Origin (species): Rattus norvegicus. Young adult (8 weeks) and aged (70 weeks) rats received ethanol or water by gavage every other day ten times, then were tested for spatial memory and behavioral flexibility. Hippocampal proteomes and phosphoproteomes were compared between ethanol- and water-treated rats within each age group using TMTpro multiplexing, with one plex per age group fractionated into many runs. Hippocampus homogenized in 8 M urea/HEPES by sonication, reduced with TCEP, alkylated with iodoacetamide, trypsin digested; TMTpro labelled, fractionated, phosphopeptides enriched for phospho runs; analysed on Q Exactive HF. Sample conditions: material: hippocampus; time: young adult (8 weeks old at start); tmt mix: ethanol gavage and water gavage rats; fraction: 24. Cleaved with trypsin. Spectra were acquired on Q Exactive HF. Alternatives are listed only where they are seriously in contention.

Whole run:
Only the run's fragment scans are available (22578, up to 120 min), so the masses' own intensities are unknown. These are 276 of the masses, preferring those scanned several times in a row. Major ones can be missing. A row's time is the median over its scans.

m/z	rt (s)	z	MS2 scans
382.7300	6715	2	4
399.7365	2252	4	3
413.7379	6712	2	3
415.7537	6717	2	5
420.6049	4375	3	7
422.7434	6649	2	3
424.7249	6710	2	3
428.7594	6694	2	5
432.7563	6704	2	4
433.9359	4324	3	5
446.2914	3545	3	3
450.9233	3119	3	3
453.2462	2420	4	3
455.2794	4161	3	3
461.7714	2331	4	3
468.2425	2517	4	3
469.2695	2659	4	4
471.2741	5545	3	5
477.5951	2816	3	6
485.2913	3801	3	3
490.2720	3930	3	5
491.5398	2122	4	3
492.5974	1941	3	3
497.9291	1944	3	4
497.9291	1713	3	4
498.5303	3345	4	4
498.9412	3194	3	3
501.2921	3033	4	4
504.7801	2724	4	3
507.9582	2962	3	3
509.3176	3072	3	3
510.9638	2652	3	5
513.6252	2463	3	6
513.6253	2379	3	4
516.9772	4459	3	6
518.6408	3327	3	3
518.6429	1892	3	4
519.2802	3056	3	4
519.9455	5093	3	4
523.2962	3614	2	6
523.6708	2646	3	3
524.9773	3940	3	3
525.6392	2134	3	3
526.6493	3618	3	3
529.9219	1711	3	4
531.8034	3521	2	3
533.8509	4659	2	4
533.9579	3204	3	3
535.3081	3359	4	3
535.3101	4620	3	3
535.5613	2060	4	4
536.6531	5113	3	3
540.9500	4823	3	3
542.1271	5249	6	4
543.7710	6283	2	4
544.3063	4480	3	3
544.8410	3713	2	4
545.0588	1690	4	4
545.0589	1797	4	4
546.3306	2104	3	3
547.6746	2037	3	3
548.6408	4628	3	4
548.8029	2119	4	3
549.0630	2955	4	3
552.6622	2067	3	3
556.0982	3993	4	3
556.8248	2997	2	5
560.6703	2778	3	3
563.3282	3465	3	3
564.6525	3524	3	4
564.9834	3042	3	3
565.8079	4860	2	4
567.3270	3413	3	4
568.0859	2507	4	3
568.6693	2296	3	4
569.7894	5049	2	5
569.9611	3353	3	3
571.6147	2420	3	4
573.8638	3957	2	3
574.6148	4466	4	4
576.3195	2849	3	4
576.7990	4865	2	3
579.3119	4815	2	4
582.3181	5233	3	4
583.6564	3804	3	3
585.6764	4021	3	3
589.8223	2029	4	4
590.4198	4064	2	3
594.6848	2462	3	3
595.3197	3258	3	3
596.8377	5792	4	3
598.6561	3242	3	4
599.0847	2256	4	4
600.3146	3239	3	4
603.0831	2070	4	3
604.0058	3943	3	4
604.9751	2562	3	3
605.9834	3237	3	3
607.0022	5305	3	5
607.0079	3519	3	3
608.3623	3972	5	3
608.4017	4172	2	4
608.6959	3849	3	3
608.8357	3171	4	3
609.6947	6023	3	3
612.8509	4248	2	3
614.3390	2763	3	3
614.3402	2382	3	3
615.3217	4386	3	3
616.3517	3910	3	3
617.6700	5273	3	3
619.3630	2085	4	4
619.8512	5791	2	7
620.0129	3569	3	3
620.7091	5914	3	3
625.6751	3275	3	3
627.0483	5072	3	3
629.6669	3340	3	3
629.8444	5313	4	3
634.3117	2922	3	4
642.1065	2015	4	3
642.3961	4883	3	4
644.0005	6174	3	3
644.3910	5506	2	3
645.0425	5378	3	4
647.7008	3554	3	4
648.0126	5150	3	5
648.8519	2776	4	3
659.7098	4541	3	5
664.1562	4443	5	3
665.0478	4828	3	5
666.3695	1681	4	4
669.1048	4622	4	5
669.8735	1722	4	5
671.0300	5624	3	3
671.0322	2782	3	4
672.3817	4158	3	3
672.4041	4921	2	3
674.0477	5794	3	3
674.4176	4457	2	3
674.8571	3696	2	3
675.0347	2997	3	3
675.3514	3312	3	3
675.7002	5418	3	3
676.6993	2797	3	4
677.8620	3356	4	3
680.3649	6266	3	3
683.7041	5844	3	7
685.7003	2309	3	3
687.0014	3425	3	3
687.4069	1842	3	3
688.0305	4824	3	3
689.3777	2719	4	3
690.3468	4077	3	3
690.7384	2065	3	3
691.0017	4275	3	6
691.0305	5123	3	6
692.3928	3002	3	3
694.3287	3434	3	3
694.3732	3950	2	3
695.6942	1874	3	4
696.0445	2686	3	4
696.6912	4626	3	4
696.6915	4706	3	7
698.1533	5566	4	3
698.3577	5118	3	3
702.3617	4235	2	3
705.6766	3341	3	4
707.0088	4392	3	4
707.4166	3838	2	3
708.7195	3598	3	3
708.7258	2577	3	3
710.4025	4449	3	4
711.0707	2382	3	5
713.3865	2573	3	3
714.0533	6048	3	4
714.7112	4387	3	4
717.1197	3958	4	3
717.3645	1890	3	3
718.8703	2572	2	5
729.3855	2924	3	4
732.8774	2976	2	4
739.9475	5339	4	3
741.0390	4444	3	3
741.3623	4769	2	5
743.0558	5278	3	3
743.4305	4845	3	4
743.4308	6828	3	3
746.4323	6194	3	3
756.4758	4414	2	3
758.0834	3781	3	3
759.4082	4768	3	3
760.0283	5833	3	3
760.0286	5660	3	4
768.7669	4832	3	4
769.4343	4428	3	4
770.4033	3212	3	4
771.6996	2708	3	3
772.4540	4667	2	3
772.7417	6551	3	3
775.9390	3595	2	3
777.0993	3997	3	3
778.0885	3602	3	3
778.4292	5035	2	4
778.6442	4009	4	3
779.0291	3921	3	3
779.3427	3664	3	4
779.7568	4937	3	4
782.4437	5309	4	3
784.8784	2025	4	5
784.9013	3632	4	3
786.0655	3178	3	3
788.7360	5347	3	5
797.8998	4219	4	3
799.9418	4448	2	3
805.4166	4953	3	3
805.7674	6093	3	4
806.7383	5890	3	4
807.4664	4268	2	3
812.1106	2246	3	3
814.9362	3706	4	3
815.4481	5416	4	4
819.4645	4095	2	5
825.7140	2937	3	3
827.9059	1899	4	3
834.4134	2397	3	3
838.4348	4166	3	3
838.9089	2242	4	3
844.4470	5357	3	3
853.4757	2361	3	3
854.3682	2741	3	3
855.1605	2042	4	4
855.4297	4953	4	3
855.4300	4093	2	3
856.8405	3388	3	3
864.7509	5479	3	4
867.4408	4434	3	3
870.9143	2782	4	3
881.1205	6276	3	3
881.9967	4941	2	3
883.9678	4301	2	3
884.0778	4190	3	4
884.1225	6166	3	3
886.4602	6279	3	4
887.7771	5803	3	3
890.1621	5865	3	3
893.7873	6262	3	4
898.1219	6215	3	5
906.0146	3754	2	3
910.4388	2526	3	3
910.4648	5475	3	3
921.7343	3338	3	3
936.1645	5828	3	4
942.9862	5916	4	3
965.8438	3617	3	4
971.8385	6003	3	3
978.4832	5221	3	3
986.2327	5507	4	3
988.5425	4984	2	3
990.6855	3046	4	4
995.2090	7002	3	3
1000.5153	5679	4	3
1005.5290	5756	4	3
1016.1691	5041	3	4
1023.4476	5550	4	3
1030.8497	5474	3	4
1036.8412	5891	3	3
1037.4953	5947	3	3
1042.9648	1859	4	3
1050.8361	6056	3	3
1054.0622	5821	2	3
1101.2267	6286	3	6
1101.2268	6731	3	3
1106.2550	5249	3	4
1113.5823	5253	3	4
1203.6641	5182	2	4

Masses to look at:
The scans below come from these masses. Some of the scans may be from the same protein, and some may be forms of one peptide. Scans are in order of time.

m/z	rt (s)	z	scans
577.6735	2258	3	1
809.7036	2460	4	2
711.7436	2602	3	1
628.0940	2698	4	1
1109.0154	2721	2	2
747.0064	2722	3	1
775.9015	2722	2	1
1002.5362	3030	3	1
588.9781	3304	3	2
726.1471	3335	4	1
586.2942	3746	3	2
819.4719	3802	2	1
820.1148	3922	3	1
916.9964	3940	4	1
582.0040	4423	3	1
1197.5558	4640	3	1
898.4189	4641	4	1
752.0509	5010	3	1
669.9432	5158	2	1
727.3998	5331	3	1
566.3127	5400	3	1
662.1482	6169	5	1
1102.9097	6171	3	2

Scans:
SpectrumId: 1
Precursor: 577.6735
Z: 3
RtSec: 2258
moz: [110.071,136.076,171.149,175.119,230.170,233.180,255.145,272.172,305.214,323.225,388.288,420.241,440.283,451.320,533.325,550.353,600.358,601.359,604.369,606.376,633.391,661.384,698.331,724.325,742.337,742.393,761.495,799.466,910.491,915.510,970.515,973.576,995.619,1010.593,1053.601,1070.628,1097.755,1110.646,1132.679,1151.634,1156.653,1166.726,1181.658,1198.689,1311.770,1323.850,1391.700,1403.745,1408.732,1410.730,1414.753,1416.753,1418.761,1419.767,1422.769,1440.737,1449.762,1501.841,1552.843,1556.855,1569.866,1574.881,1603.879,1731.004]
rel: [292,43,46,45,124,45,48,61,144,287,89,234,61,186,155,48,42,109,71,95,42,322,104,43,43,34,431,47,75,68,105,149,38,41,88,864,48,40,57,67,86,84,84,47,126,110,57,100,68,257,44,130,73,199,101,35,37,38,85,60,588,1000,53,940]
Best candidate: [TMTpro]-DIQPPDGK[TMTpro]PR
How sure: secure
Marked peaks: 175.119: y1, 255.145: y2-NH3, 272.172: y2, 305.214: intact tag, 420.241: b1, 533.325: b2, 633.391: a3, 661.384: b3, 761.495: y4, 799.466: int PPDGK[TMTpro], 970.515: b6, 973.576: y6, 1053.601: y7-NH3, 1070.628: y7, 1181.658: y8-NH3, 1198.689: y8, 1311.770: y9, 1731.004: precursor

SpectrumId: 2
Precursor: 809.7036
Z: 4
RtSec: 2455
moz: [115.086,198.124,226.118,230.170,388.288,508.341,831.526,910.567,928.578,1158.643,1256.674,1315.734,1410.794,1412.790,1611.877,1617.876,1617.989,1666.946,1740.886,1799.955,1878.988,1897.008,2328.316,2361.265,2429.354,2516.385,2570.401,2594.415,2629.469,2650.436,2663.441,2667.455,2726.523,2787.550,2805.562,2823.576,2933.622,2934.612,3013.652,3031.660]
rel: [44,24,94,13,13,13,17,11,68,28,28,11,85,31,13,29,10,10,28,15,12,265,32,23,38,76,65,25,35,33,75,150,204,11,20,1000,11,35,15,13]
Best candidate: VSPQPPLSTK[TMTpro]PSTAEPRPPAGEAQGK[TMTpro]
How sure: probable
Marked peaks: 508.341: y2, 1158.643: y9, 1256.674: b22-NH3++, 1315.734: y20++, 1412.790: y22++, 1611.877: y13, 1799.955: y15, 1878.988: y16-H2O, 1897.008: y16, 2934.612: y23-H2O, 3031.660: y24-H2O

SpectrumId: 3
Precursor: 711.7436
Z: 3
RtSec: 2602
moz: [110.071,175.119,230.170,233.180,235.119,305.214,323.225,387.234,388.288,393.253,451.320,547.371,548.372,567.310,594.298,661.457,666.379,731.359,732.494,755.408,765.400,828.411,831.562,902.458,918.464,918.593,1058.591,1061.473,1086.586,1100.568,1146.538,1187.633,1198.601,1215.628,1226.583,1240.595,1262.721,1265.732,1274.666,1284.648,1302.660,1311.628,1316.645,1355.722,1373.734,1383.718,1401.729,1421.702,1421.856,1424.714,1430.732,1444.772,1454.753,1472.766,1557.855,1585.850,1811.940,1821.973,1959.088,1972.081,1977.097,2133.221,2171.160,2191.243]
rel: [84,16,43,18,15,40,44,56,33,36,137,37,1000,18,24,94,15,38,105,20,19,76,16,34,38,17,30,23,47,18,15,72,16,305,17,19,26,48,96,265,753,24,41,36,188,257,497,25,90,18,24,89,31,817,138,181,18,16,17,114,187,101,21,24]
Best candidate: [TMTpro]-PRPESSQESVALPK[TMTpro]
How sure: secure
Marked peaks: 305.214: intact tag, 451.320: y1, 548.372: y2, 661.457: y3, 666.379: y10-H2O++, 732.494: y4, 831.562: y5, 918.593: y6, 1058.591: a7, 1086.586: b7, 1187.633: a8, 1198.601: b8-NH3, 1215.628: b8, 1262.721: y9, 1274.666: a9, 1284.648: b9-H2O, 1302.660: b9, 1373.734: a10, 1383.718: b10-H2O, 1401.729: b10, 1444.772: a11, 1454.753: b11-H2O, 1472.766: b11, 1557.855: y12-H2O, 1585.850: b12, 2133.221: precursor

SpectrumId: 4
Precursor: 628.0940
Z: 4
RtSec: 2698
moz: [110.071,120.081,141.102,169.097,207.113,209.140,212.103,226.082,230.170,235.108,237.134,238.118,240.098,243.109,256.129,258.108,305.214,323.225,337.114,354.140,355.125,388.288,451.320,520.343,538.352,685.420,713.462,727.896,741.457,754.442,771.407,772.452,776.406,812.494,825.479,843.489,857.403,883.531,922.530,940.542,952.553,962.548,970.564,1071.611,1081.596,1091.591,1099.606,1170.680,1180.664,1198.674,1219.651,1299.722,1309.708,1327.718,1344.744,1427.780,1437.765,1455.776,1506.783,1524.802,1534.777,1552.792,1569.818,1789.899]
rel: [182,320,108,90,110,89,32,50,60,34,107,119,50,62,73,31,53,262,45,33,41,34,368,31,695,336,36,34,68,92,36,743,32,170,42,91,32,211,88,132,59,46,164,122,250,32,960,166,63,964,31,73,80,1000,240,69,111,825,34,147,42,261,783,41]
Best candidate: [TMTpro]-HVSIAASEVEQNPASFSK[TMTpro]
How sure: secure
Marked peaks: 110.071: Imm-H, 120.081: Imm-F, 141.102: int PA-CO, 169.097: int PA, 207.113: int SF-CO, 212.103: int NP, 235.108: int SF, 238.118: int PAS-H2O, 240.098: int EQ-H2O, 243.109: int QN, 256.129: int PAS, 258.108: int EQ, 305.214: intact tag, 451.320: y1, 520.343: y2-H2O, 538.352: y2, 685.420: y3, 713.462: a4, 741.457: b4, 754.442: y4-H2O, 772.452: y4, 776.406: b12-H2O++, 812.494: b5, 825.479: y5-H2O, 843.489: y5, 883.531: b6, 922.530: y6-H2O, 940.542: y6, 952.553: b7-H2O, 970.564: b7, 1071.611: a8, 1081.596: b8-H2O, 1099.606: b8, 1170.680: a9, 1180.664: b9-H2O, 1198.674: b9, 1299.722: a10, 1309.708: b10-H2O, 1327.718: b10, 1427.780: a11, 1437.765: b11-H2O, 1455.776: b11, 1552.792: b12-NH3, 1569.818: b12

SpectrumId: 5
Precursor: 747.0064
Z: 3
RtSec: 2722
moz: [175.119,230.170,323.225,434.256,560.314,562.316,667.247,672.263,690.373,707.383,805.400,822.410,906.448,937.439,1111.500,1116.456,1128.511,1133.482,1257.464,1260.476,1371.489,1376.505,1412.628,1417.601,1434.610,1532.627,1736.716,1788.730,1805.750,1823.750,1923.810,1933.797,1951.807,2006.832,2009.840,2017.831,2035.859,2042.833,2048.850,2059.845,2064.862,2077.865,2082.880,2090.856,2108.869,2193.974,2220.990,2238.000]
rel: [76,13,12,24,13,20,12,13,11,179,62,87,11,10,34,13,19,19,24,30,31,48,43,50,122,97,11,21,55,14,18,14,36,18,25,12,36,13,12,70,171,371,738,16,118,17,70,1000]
Best candidate: [TMTpro]-EQQDTAESSDDFGSQLR, carrying a sodium ion in place of a proton (+21.982 Da) at an undetermined site
How sure: probable
Marked peaks: 175.119: y1, 434.256: b1, 560.314: y5, 562.316: b2, 690.373: b3, 707.383: y6, 805.400: b4, 822.410: y7, 906.448: b5, 937.439: y8, 1111.500: y10, 1128.511: b7, 1417.601: b10, 1434.610: y13, 1532.627: b11, 1736.716: b13, 1788.730: y16-NH3, 1805.750: y16, 1823.750: b14, 1923.810: a15, 1933.797: b15-H2O, 1951.807: b15

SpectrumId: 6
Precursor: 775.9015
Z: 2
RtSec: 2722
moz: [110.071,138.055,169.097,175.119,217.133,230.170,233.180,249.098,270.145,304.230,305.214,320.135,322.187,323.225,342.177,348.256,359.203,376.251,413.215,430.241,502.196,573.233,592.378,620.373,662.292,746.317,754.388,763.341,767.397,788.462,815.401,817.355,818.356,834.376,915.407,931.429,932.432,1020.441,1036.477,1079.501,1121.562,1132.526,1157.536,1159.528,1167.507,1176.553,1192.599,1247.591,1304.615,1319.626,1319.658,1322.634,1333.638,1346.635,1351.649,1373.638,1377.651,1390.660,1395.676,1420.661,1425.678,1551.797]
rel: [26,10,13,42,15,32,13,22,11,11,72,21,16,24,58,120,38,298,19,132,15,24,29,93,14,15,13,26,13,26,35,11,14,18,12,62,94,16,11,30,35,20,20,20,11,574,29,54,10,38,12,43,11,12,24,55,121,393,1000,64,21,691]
Best candidate: [TMTpro]-APFPATCEAPSR
How sure: secure
Marked peaks: 175.119: y1, 270.145: int PAT, 305.214: intact tag, 342.177: y3-NH3, 348.256: a1, 359.203: y3, 376.251: b1, 413.215: y4-NH3, 430.241: y4, 502.196: int PATCE, 573.233: int PATCEA, 592.378: a3, 620.373: b3, 662.292: y6, 746.317: y7-NH3, 763.341: y7, 788.462: b5, 817.355: y8-NH3, 834.376: y8, 931.429: y9, 1121.562: b8, 1157.536: y11-H2O, 1192.599: b9

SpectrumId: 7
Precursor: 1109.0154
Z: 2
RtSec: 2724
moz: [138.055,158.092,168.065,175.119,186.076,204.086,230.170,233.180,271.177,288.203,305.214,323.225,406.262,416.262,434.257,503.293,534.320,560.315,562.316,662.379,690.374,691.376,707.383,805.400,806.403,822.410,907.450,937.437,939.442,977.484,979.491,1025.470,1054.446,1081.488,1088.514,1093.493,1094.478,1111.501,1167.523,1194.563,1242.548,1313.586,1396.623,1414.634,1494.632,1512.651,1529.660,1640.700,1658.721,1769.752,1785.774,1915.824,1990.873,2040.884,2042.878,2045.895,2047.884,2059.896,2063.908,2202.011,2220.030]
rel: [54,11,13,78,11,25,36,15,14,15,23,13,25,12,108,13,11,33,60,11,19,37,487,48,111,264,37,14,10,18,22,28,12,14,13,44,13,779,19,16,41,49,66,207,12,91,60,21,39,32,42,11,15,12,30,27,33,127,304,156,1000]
Relative to scan 5, this peptide measures about 21.98 Da lighter. Shared peaks include scan 5's b3, b4, y1, y5, y6, y7, y8 and y10.
Best candidate: [TMTpro]-EQQDTAESSDDFGSQLR
How sure: secure
Marked peaks: 158.092: y1-NH3, 175.119: y1, 271.177: y2-NH3, 288.203: y2, 305.214: intact tag, 406.262: a1, 416.262: y3, 434.257: b1, 503.293: y4, 534.320: a2, 560.315: y5, 562.316: b2, 662.379: a3, 690.374: b3, 707.383: y6, 805.400: b4, 822.410: y7, 937.437: y8, 977.484: b6, 1088.514: b7-H2O, 1093.493: y10-H2O, 1094.478: y10-NH3, 1111.501: y10, 1640.700: b12-NH3

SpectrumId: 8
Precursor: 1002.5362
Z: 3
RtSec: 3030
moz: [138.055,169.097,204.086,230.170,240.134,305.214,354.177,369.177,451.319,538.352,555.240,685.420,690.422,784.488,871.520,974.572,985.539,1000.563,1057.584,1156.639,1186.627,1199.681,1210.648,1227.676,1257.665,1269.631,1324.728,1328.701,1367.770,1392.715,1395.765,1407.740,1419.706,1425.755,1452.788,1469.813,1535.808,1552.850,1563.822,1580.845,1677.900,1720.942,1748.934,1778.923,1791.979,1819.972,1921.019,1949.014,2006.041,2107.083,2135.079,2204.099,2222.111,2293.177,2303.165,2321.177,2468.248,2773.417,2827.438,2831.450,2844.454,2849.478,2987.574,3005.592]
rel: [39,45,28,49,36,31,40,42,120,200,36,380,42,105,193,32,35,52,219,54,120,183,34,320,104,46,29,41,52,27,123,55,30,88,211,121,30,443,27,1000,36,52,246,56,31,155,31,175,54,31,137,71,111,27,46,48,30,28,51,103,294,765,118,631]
Best candidate: [TMTpro]-TGARPGGTPGAPAGQPAAEGESVFSK[TMTpro]
How sure: secure
Marked peaks: 169.097: int AP, 240.134: int APA, 305.214: intact tag, 354.177: int PAGQ, 369.177: int PAAE, 451.319: y1, 538.352: y2, 555.240: int PAAEGE, 685.420: y3, 690.422: b4, 784.488: y4, 871.520: y5, 985.539: b8-NH3, 1000.563: y6, 1057.584: y7, 1156.639: b10, 1186.627: y8, 1199.681: a11, 1210.648: b11-NH3, 1227.676: b11, 1257.665: y9, 1269.631: b25-NH3++, 1324.728: b12, 1328.701: y10, 1367.770: a13, 1395.765: b13, 1407.740: y11-H2O, 1425.755: y11, 1452.788: b14, 1535.808: y12-H2O, 1552.850: a15, 1563.822: b15-NH3, 1580.845: b15, 1677.900: b16, 1720.942: a17, 1748.934: b17, 1778.923: y15, 1791.979: a18, 1819.972: b18, 1921.019: a19, 1949.014: b19, 2006.041: b20, 2107.083: a21, 2135.079: b21, 2204.099: b22-H2O, 2222.111: b22, 2293.177: a23, 2303.165: b23-H2O, 2321.177: b23, 2468.248: b24, 3005.592: precursor

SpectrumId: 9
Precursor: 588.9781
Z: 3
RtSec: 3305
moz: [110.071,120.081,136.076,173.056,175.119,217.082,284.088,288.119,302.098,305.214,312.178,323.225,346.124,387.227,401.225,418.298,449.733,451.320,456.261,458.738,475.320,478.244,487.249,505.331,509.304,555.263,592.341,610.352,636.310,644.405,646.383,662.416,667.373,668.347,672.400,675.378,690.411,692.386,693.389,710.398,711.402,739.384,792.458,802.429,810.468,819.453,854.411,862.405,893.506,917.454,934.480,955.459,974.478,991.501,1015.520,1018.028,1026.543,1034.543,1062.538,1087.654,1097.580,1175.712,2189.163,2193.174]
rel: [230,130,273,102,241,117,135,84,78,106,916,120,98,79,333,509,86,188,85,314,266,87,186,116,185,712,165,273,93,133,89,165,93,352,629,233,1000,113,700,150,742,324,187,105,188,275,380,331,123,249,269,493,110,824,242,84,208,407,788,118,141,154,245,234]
Best candidate: [TMTpro]-GFTTVTDAIGADHR
How sure: secure
Marked peaks: 110.071: Imm-H, 120.081: Imm-F, 175.119: y1, 288.119: int TDA, 305.214: intact tag, 312.178: y2, 509.304: b2, 555.263: y5, 592.341: b3-H2O, 610.352: b3, 668.347: y6, 693.389: b4-H2O, 711.402: b4, 739.384: y7, 792.458: b5-H2O, 810.468: b5, 854.411: y8, 893.506: b6-H2O, 955.459: y9, 1026.543: b7, 1097.580: b8

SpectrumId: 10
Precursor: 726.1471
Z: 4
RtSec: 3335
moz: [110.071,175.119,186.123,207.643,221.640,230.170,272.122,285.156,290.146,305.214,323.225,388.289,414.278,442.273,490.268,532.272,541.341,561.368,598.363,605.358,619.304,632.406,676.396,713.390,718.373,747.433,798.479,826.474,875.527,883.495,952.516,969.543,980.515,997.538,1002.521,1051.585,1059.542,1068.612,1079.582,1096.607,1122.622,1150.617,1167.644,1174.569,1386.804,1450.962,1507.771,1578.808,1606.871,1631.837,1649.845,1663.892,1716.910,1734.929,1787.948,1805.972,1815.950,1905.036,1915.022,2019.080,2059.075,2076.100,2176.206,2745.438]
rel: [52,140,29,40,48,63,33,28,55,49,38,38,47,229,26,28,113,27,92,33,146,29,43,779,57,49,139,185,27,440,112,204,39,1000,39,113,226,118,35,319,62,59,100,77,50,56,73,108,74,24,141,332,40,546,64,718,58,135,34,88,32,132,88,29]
Best candidate: [TMTpro]-HVGDLGNVAAGK[TMTpro]DGVANVSIEDR
How sure: secure
Marked peaks: 110.071: Imm-H, 175.119: y1, 221.640: b1++, 272.122: int VGD, 285.156: int LGN, 290.146: y2, 305.214: intact tag, 414.278: a1, 442.273: b1, 490.268: b7-H2O++, 532.272: y4, 541.341: b2, 561.368: int AGK[TMTpro], 598.363: b3, 605.358: int GK[TMTpro]D, 619.304: y5, 632.406: int AAGK[TMTpro], 676.396: int AGK[TMTpro]D, 713.390: b4, 718.373: y6, 798.479: a5, 826.474: b5, 883.495: b6, 969.543: a7, 980.515: b7-NH3, 997.538: b7, 1002.521: y9, 1059.542: y10, 1068.612: a8, 1079.582: b8-NH3, 1096.607: b8, 1150.617: b9-NH3, 1167.644: b9, 1174.569: y11, 1606.871: y12, 1663.892: y13, 1716.910: y14-H2O, 1734.929: y14, 1787.948: y15-H2O, 1805.972: y15, 1905.036: y16, 2019.080: y17, 2059.075: y18-NH3, 2076.100: y18

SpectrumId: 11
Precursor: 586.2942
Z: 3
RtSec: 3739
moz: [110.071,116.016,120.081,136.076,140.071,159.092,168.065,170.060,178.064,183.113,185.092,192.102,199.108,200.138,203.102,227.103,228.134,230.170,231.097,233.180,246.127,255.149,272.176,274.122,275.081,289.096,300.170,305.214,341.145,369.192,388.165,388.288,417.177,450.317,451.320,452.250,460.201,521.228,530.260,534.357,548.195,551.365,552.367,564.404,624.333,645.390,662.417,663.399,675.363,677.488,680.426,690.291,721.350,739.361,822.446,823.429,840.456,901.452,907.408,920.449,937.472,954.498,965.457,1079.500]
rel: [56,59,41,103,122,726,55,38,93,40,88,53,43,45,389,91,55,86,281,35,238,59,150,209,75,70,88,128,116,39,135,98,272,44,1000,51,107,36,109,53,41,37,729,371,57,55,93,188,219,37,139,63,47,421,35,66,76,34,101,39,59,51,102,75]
Best candidate: TEWLC[Carbamidomethyl]LNC[Carbamidomethyl]QTK[TMTpro]
How sure: secure
Marked peaks: 159.092: Imm-W, 200.138: int LN-CO, 203.102: a2, 228.134: int LN, 231.097: b2, 246.127: int LC[Carbamidomethyl]-CO, 272.176: int WL-CO, 274.122: int LC[Carbamidomethyl], 275.081: int NC[Carbamidomethyl], 289.096: int C[Carbamidomethyl]Q, 300.170: int WL, 305.214: intact tag, 388.165: int C[Carbamidomethyl]LN, 417.177: b3, 451.320: y1, 460.201: int WLC[Carbamidomethyl], 530.260: b4, 534.357: y2-H2O, 548.195: int C[Carbamidomethyl]LNC[Carbamidomethyl], 552.367: y2, 662.417: y3-H2O, 663.399: y3-NH3, 680.426: y3, 690.291: b5, 822.446: y4-H2O, 823.429: y4-NH3, 840.456: y4, 937.472: y5-NH3, 954.498: y5

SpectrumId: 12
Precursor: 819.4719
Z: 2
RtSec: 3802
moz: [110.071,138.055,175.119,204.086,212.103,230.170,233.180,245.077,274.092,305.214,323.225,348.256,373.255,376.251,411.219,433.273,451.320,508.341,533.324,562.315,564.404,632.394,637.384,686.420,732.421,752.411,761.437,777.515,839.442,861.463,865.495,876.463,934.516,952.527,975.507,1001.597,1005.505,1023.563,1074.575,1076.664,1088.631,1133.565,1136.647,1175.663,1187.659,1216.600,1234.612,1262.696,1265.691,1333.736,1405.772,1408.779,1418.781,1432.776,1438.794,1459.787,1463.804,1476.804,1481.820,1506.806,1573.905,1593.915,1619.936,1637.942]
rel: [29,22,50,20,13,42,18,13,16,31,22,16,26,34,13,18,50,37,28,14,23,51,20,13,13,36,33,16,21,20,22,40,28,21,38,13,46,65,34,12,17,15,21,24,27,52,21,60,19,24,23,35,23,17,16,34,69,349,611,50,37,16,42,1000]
Best candidate: [TMTpro]-ASSSTTLAIEVVR
How sure: probable
Marked peaks: 175.119: y1, 305.214: intact tag, 348.256: a1, 373.255: y3, 376.251: b1, 686.420: y6, 839.442: b6, 934.516: b7-H2O, 952.527: b7, 1001.597: y9, 1023.563: b8, 1088.631: y10, 1136.647: b9, 1175.663: y11, 1262.696: y12, 1265.691: b10, 1637.942: precursor

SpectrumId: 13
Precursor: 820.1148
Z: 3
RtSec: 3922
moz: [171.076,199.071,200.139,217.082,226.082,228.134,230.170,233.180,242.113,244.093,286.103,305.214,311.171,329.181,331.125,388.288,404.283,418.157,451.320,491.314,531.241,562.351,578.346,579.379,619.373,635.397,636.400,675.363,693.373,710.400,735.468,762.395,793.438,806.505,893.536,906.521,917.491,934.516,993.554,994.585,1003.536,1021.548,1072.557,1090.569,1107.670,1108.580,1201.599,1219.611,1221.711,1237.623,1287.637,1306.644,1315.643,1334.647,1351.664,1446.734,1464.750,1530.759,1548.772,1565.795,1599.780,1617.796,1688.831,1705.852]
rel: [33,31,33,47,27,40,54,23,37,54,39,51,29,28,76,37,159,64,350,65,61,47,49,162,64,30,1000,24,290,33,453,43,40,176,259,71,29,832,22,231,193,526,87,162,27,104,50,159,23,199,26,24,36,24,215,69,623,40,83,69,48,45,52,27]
Best candidate: [TMTpro]-VSSDQLSSENLTSAVGQK[TMTpro]
How sure: secure
Marked peaks: 199.071: int SE-H2O, 200.139: int NL-CO, 217.082: int SE, 228.134: int NL, 244.093: int DQ, 305.214: intact tag, 311.171: int QLS-H2O, 329.181: int QLS, 331.125: int SDQ, 404.283: b1, 418.157: int SSDQ, 451.320: y1, 491.314: b2, 562.351: y2-NH3, 578.346: b3, 579.379: y2, 619.373: y3-NH3, 636.400: y3, 675.363: b4-H2O, 693.373: b4, 735.468: y4, 806.505: y5, 893.536: y6, 906.521: a6, 917.491: b6-NH3, 934.516: b6, 993.554: a7, 994.585: y7, 1003.536: b7-H2O, 1021.548: b7, 1090.569: b8-H2O, 1107.670: y8, 1108.580: b8, 1219.611: b9-H2O, 1221.711: y9, 1237.623: b9, 1334.647: b10-NH3, 1351.664: b10, 1446.734: b11-H2O, 1464.750: b11, 1548.772: b12-NH3, 1565.795: b12, 1705.852: b14-H2O

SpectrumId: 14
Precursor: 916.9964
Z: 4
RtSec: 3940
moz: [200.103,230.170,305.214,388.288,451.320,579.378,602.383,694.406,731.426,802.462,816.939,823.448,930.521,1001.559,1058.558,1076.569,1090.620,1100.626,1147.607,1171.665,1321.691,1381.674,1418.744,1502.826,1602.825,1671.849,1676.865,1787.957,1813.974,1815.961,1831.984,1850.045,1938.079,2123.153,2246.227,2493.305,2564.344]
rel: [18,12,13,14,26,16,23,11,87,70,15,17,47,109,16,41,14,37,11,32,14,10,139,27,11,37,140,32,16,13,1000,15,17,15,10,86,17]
Best candidate: [TMTpro]-PSLEAQAVAPSGEWSK[TMTpro]PPSGSAVEDQK[TMTpro]
How sure: secure
Marked peaks: 305.214: intact tag, 451.320: y1, 579.378: y2, 602.383: b3, 694.406: y3, 731.426: b4, 802.462: b5, 823.448: y4, 930.521: b6, 1001.559: b7, 1100.626: b8, 1171.665: b9, 1321.691: y10, 1418.744: y11, 1938.079: y13

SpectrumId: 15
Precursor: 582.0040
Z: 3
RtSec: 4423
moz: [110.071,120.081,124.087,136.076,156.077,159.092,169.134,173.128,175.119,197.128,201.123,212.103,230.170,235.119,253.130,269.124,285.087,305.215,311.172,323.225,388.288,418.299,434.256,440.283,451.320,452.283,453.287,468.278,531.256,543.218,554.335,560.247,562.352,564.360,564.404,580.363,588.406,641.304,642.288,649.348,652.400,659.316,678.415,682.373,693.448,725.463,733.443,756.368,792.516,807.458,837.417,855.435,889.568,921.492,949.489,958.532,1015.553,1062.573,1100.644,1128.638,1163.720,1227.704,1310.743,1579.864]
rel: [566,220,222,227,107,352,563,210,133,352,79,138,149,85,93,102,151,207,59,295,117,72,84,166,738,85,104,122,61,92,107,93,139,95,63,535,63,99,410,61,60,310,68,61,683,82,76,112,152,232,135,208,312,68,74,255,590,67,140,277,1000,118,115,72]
Best candidate: QYGPNVPVPVLEK[TMTpro]
How sure: secure
Marked peaks: 136.076: Imm-Y, 269.124: int GPN, 305.215: intact tag, 311.172: int PNV, 451.320: y1, 543.218: b5-NH3, 560.247: b5, 562.352: y2-H2O, 580.363: y2, 641.304: b6-H2O, 642.288: b6-NH3, 659.316: b6, 693.448: y3, 756.368: b7, 792.516: y4, 855.435: b8, 889.568: y5

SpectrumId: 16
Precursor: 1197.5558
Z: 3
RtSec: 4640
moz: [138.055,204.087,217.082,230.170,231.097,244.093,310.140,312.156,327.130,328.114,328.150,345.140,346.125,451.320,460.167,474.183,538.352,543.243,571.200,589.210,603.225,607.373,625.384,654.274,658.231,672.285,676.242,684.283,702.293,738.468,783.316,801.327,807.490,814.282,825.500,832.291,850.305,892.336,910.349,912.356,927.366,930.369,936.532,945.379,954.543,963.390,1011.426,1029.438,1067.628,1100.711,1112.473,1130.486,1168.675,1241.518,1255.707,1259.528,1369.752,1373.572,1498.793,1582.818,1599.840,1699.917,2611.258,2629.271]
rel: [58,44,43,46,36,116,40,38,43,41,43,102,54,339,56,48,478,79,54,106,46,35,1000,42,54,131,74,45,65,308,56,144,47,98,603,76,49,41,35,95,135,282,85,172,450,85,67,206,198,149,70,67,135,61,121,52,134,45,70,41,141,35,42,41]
Best candidate: DQTDESSSLPTESQEEEVTENSTLESLSSK[TMTpro]
How sure: secure
Marked peaks: 217.082: int TD, 231.097: int TE, 244.093: b2, 310.140: int PTE-H2O, 327.130: b3-H2O, 328.114: b3-NH3, 328.150: int PTE, 345.140: b3, 346.125: int TDE, 451.320: y1, 460.167: b4, 474.183: int QTDE, 538.352: y2, 543.243: int PTESQ, 571.200: b5-H2O, 589.210: b5, 607.373: y3-H2O, 625.384: y3, 658.231: b6-H2O, 672.285: int PTESQE, 676.242: b6, 738.468: y4, 807.490: y5-H2O, 825.500: y5, 832.291: b8-H2O, 850.305: b8, 936.532: y6-H2O, 945.379: b9-H2O, 954.543: y6, 963.390: b9, 1067.628: y7, 1168.675: y8, 1255.707: y9, 1369.752: y10, 1498.793: y11, 1582.818: y12-NH3, 1599.840: y12, 2611.258: y21-NH3

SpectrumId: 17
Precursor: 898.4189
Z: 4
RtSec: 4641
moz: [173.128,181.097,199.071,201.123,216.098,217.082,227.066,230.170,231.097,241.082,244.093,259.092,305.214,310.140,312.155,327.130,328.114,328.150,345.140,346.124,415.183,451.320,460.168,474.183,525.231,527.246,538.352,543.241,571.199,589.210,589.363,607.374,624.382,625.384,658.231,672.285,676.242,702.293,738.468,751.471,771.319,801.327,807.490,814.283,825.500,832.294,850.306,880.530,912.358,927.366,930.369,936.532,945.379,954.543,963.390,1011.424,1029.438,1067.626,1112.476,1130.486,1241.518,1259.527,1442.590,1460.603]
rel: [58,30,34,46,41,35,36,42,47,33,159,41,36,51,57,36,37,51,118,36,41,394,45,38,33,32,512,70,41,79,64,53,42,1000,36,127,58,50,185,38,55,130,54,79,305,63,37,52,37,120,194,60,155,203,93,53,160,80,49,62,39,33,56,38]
The same neutral mass as scan 16, at another charge and at about the same time. The peaks in common include that scan's b9, y1, y2, y3, y4, y5, y6 and y7.
Best candidate: DQTDESSSLPTESQEEEVTENSTLESLSSK[TMTpro]
How sure: probable
Marked peaks: 173.128: int SL-CO, 199.071: int TD-H2O, 201.123: int SL, 216.098: a2, 217.082: int TD, 227.066: b2-NH3, 231.097: int TE, 241.082: int EE-H2O, 244.093: b2, 259.092: int EE, 305.214: intact tag, 310.140: int PTE-H2O, 327.130: b3-H2O, 328.114: b3-NH3, 328.150: int PTE, 345.140: b3, 346.124: int TDE, 415.183: int PTES, 451.320: y1, 460.168: b4, 474.183: int QTDE, 538.352: y2, 543.241: int PTESQ, 571.199: b5-H2O, 589.210: b5, 607.374: y3-H2O, 625.384: y3, 658.231: b6-H2O, 672.285: int PTESQE, 676.242: b6, 738.468: y4, 807.490: y5-H2O, 825.500: y5, 832.294: b8-H2O, 850.306: b8, 936.532: y6-H2O, 945.379: b9-H2O, 954.543: y6, 963.390: b9, 1067.626: y7

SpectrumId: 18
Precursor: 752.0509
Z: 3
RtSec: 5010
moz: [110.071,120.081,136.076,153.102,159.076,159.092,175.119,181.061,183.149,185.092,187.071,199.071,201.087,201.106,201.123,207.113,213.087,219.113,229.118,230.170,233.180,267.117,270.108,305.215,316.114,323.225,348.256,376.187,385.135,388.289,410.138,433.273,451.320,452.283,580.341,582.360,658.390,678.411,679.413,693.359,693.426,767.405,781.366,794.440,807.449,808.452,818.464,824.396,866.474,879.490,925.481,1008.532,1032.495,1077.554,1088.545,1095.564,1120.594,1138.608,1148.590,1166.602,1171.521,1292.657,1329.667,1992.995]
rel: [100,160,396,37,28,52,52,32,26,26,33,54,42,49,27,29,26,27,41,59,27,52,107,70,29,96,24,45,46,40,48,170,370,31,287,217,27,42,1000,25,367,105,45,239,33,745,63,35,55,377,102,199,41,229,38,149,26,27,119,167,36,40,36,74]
Best candidate: [TMTpro]-QFLN[Deamidated]AESAYMDPMK[TMTpro]
How sure: secure
Marked peaks: 120.081: Imm-F, 136.076: Imm-Y, 159.076: int SA, 185.092: int DP-CO, 187.071: int N[Deamidated]A, 201.087: int AE, 201.123: int LN[Deamidated]-CO, 213.087: int DP, 229.118: int LN[Deamidated], 305.215: intact tag, 316.114: int N[Deamidated]AE, 376.187: int FLN[Deamidated], 410.138: int YMD, 433.273: b1, 451.320: y1, 580.341: b2, 582.360: y2, 679.413: y3, 693.426: b3, 781.366: y11++, 794.440: y4, 808.452: b4, 879.490: b5, 925.481: y5, 1008.532: b6, 1077.554: b7-H2O, 1088.545: y6, 1095.564: b7, 1138.608: a8, 1148.590: b8-H2O, 1166.602: b8, 1329.667: b9

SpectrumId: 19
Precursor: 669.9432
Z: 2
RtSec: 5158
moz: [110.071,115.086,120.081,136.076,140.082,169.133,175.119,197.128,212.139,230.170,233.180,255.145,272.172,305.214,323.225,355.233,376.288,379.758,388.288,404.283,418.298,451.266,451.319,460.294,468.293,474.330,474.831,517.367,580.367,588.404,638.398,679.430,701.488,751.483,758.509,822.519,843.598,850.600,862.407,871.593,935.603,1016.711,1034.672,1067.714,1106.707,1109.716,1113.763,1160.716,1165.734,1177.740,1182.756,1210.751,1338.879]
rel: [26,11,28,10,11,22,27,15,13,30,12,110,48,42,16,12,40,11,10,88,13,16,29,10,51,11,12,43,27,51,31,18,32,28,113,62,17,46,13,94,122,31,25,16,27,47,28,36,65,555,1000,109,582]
Best candidate: [TMTpro]-VIALGLPVPR
How sure: secure
Marked peaks: 175.119: y1, 255.145: y2-NH3, 272.172: y2, 305.214: intact tag, 355.233: int IALG, 376.288: a1, 404.283: b1, 451.266: y4-NH3, 468.293: y4, 517.367: b2, 588.404: b3, 638.398: y6, 701.488: b4, 751.483: y7, 758.509: b5, 822.519: y8, 843.598: a6, 871.593: b6, 935.603: y9, 1067.714: b8, 1338.879: precursor

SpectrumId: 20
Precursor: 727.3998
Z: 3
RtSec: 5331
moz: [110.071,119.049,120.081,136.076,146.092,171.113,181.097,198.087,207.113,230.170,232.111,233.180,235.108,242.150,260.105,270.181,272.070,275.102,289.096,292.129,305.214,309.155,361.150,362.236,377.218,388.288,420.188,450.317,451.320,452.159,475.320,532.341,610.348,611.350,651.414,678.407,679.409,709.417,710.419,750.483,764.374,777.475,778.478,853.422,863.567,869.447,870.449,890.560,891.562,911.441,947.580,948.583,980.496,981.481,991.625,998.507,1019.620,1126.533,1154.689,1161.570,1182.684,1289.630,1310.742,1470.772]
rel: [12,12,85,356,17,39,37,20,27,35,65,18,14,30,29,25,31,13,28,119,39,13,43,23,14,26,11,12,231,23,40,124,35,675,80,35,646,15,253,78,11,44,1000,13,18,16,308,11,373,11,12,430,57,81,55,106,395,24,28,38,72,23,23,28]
Best candidate: [TMTpro]-GLGFVLGAYQC[Carbamidomethyl]VC[Carbamidomethyl]K[TMTpro]
How sure: secure
Marked peaks: 120.081: Imm-F, 136.076: Imm-Y, 171.113: int LG, 207.113: int AY-CO, 232.111: int C[Carbamidomethyl]V-CO, 235.108: int AY, 242.150: int LGA, 260.105: int C[Carbamidomethyl]V, 270.181: int VLG, 289.096: int QC[Carbamidomethyl], 292.129: int YQ, 305.214: intact tag, 362.236: b1, 420.188: int GAYQ, 451.320: y1, 452.159: int YQC[Carbamidomethyl], 475.320: b2, 532.341: b3, 611.350: y2, 651.414: a4, 679.409: b4, 710.419: y3, 750.483: a5, 778.478: b5, 853.422: y4-NH3, 863.567: a6, 870.449: y4, 891.562: b6, 948.583: b7, 981.481: y5-NH3, 991.625: a8, 998.507: y5, 1019.620: b8, 1154.689: a9, 1161.570: y6, 1182.684: b9, 1289.630: y8, 1310.742: b10, 1470.772: b11

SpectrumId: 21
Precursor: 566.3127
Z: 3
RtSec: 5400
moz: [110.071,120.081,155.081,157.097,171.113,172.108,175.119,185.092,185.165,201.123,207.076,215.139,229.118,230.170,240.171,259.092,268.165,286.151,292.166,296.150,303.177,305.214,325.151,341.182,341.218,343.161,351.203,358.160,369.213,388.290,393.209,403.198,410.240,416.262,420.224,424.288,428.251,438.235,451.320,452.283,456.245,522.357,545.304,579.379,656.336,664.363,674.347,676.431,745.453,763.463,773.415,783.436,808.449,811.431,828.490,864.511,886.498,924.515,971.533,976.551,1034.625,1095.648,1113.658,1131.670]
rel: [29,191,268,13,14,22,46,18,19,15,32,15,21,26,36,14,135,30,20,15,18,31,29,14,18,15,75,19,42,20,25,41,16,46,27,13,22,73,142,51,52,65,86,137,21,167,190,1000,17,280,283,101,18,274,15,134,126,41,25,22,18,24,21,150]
Best candidate: [TMTpro]-FDPFIVEEIQR
How sure: secure
Marked peaks: 120.081: Imm-F, 175.119: y1, 286.151: y2-NH3, 303.177: y2, 305.214: intact tag, 358.160: int VEE, 416.262: y3, 424.288: a1, 452.283: b1, 545.304: y4, 656.336: y5-H2O, 664.363: b3, 674.347: y5, 773.415: y6, 783.436: a4, 811.431: b4, 886.498: y7, 924.515: b5

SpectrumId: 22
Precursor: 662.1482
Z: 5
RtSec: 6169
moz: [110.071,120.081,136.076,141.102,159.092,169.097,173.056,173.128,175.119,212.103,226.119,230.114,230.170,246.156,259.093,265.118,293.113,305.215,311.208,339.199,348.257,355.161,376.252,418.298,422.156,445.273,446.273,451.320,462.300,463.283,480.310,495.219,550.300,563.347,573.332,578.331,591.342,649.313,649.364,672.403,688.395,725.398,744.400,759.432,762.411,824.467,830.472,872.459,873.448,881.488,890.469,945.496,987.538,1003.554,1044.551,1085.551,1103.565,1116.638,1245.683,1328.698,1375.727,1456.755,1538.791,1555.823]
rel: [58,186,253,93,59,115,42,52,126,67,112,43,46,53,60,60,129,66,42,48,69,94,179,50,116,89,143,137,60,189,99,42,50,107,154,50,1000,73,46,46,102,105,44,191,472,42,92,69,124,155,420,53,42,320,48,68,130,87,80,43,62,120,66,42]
Best candidate: [TMTpro]-ASQPAADGTPAGLGATVYEEILQTSQSIAR
How sure: secure
Marked peaks: 136.076: Imm-Y, 141.102: int PA-CO, 169.097: int PA, 173.056: int DG, 175.119: y1, 212.103: int QT-H2O, 226.119: int QP, 230.114: int QT, 246.156: y2, 259.093: int EE, 265.118: int YE-CO, 293.113: int YE, 305.215: intact tag, 348.257: a1, 355.161: int PAAD, 376.252: b1, 422.156: int YEE, 445.273: b2-H2O, 446.273: y4, 463.283: b2, 563.347: a3, 573.332: b3-H2O, 591.342: b3, 688.395: b4, 744.400: y7-H2O, 759.432: b5, 762.411: y7, 830.472: b6, 872.459: y8-H2O, 873.448: y8-NH3, 890.469: y8, 945.496: b7, 1003.554: y9, 1085.551: b9-H2O, 1103.565: b9, 1116.638: y10, 1245.683: y11

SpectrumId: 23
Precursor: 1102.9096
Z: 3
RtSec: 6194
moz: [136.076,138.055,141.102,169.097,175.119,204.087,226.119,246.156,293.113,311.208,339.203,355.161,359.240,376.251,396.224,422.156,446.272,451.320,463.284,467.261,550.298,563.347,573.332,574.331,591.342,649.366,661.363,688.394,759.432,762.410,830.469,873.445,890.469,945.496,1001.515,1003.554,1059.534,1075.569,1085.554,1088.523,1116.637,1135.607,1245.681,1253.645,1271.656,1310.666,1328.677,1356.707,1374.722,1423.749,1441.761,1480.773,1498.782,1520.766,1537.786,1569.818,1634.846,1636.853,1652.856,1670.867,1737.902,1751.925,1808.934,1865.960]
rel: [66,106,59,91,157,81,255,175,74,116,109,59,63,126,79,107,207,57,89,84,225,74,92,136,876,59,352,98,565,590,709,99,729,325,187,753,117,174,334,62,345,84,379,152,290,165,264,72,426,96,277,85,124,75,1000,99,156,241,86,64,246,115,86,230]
The same neutral mass as scan 22, in a different charge state and at about the same time. The peaks in common include that scan's y1, y2, y4, y7, y8, y9, y10 and y11.
Best candidate: [TMTpro]-ASQPAADGTPAGLGATVYEEILQTSQSIAR
How sure: secure
Marked peaks: 136.076: Imm-Y, 141.102: int PA-CO, 169.097: int PA, 175.119: y1, 226.119: int QP, 246.156: y2, 293.113: int YE, 339.203: int PAGL, 355.161: int PAAD, 359.240: y3, 376.251: b1, 396.224: int PAGLG, 422.156: int YEE, 446.272: y4, 463.284: b2, 467.261: int PAGLGA, 563.347: a3, 573.332: b3-H2O, 574.331: y5, 591.342: b3, 661.363: y6, 688.394: b4, 759.432: b5, 762.410: y7, 830.469: b6, 873.445: y8-NH3, 890.469: y8, 945.496: b7, 1003.554: y9, 1085.554: b9-H2O, 1116.637: y10, 1245.681: y11, 1253.645: b11-H2O, 1271.656: b11, 1310.666: b12-H2O, 1328.677: b12, 1356.707: y12-H2O, 1374.722: y12, 1423.749: b13-H2O, 1441.761: b13, 1480.773: b14-H2O, 1498.782: b14, 1520.766: y13-NH3, 1537.786: y13, 1569.818: b15, 1636.853: y14, 1652.856: b16-H2O, 1670.867: b16, 1737.902: y15, 1751.925: b17-H2O, 1808.934: y16, 1865.960: y17

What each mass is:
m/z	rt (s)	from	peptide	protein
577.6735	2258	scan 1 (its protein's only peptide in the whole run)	[TMTpro]-DIQPPDGK[TMTpro]PR	Plekhb2 (rests on one peptide)
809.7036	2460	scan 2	VSPQPPLSTK[TMTpro]PSTAEPRPPAGEAQGK[TMTpro]	Bsn
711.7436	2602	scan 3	[TMTpro]-PRPESSQESVALPK[TMTpro]	Bsn
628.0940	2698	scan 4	[TMTpro]-HVSIAASEVEQNPASFSK[TMTpro]	Gpr158
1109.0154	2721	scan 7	[TMTpro]-EQQDTAESSDDFGSQLR	Bsn
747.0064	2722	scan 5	[TMTpro]-EQQDTAESSDDFGSQLR with a sodium ion in place of a proton (+21.982 Da); the site is not settled	Bsn
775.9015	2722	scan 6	[TMTpro]-APFPATCEAPSR	Bsn
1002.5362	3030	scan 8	[TMTpro]-TGARPGGTPGAPAGQPAAEGESVFSK[TMTpro]	Bsn
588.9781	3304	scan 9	[TMTpro]-GFTTVTDAIGADHR	Dhodh
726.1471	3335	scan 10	[TMTpro]-HVGDLGNVAAGK[TMTpro]DGVANVSIEDR	Sod1
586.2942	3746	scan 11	TEWLC[Carbamidomethyl]LNC[Carbamidomethyl]QTK[TMTpro]	Bsn
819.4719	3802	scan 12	[TMTpro]-ASSSTTLAIEVVR	Ptcd3
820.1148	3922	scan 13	[TMTpro]-VSSDQLSSENLTSAVGQK[TMTpro]	Vwa8
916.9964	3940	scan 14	[TMTpro]-PSLEAQAVAPSGEWSK[TMTpro]PPSGSAVEDQK[TMTpro]	Bsn
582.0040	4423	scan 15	QYGPNVPVPVLEK[TMTpro]	Vwa8
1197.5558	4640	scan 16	DQTDESSSLPTESQEEEVTENSTLESLSSK[TMTpro]	Gpr158
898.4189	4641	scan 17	DQTDESSSLPTESQEEEVTENSTLESLSSK[TMTpro]	Gpr158
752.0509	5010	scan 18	[TMTpro]-QFLN[Deamidated]AESAYMDPMK[TMTpro]	Bsn
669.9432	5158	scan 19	[TMTpro]-VIALGLPVPR	Vwa8
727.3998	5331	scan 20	[TMTpro]-GLGFVLGAYQC[Carbamidomethyl]VC[Carbamidomethyl]K[TMTpro]	Gpr158
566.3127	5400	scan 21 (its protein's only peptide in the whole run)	[TMTpro]-FDPFIVEEIQR	Snx14 (rests on one peptide)
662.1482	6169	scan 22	[TMTpro]-ASQPAADGTPAGLGATVYEEILQTSQSIAR	Bsn
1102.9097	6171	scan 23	[TMTpro]-ASQPAADGTPAGLGATVYEEILQTSQSIAR	Bsn

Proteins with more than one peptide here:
- Scans 2, 3, 5, 6, 7, 8, 11, 14, 18, 22 and 23: 9 peptides of Protein bassoon (Bsn, O88778). These scans cover residues 299-324, 505-515, 730-756, 792-808, 877-890, 1236-1265, 1285-1298, 2469-2480 and 3885-3910 of its 3938 residues.
- Scans 4, 16, 17 and 20: 3 peptides of Metabotropic glycine receptor (Gpr158, D4A6L0). These scans cover residues 342-355, 826-855 and 1024-1041 of its 1202 residues.
- Scans 13, 15 and 19: 3 peptides of von Willebrand factor A domain-containing protein 8 (Vwa8, A0A0G2K3W1). These scans cover residues 237-246, 941-953 and 1334-1351 of its 1905 residues.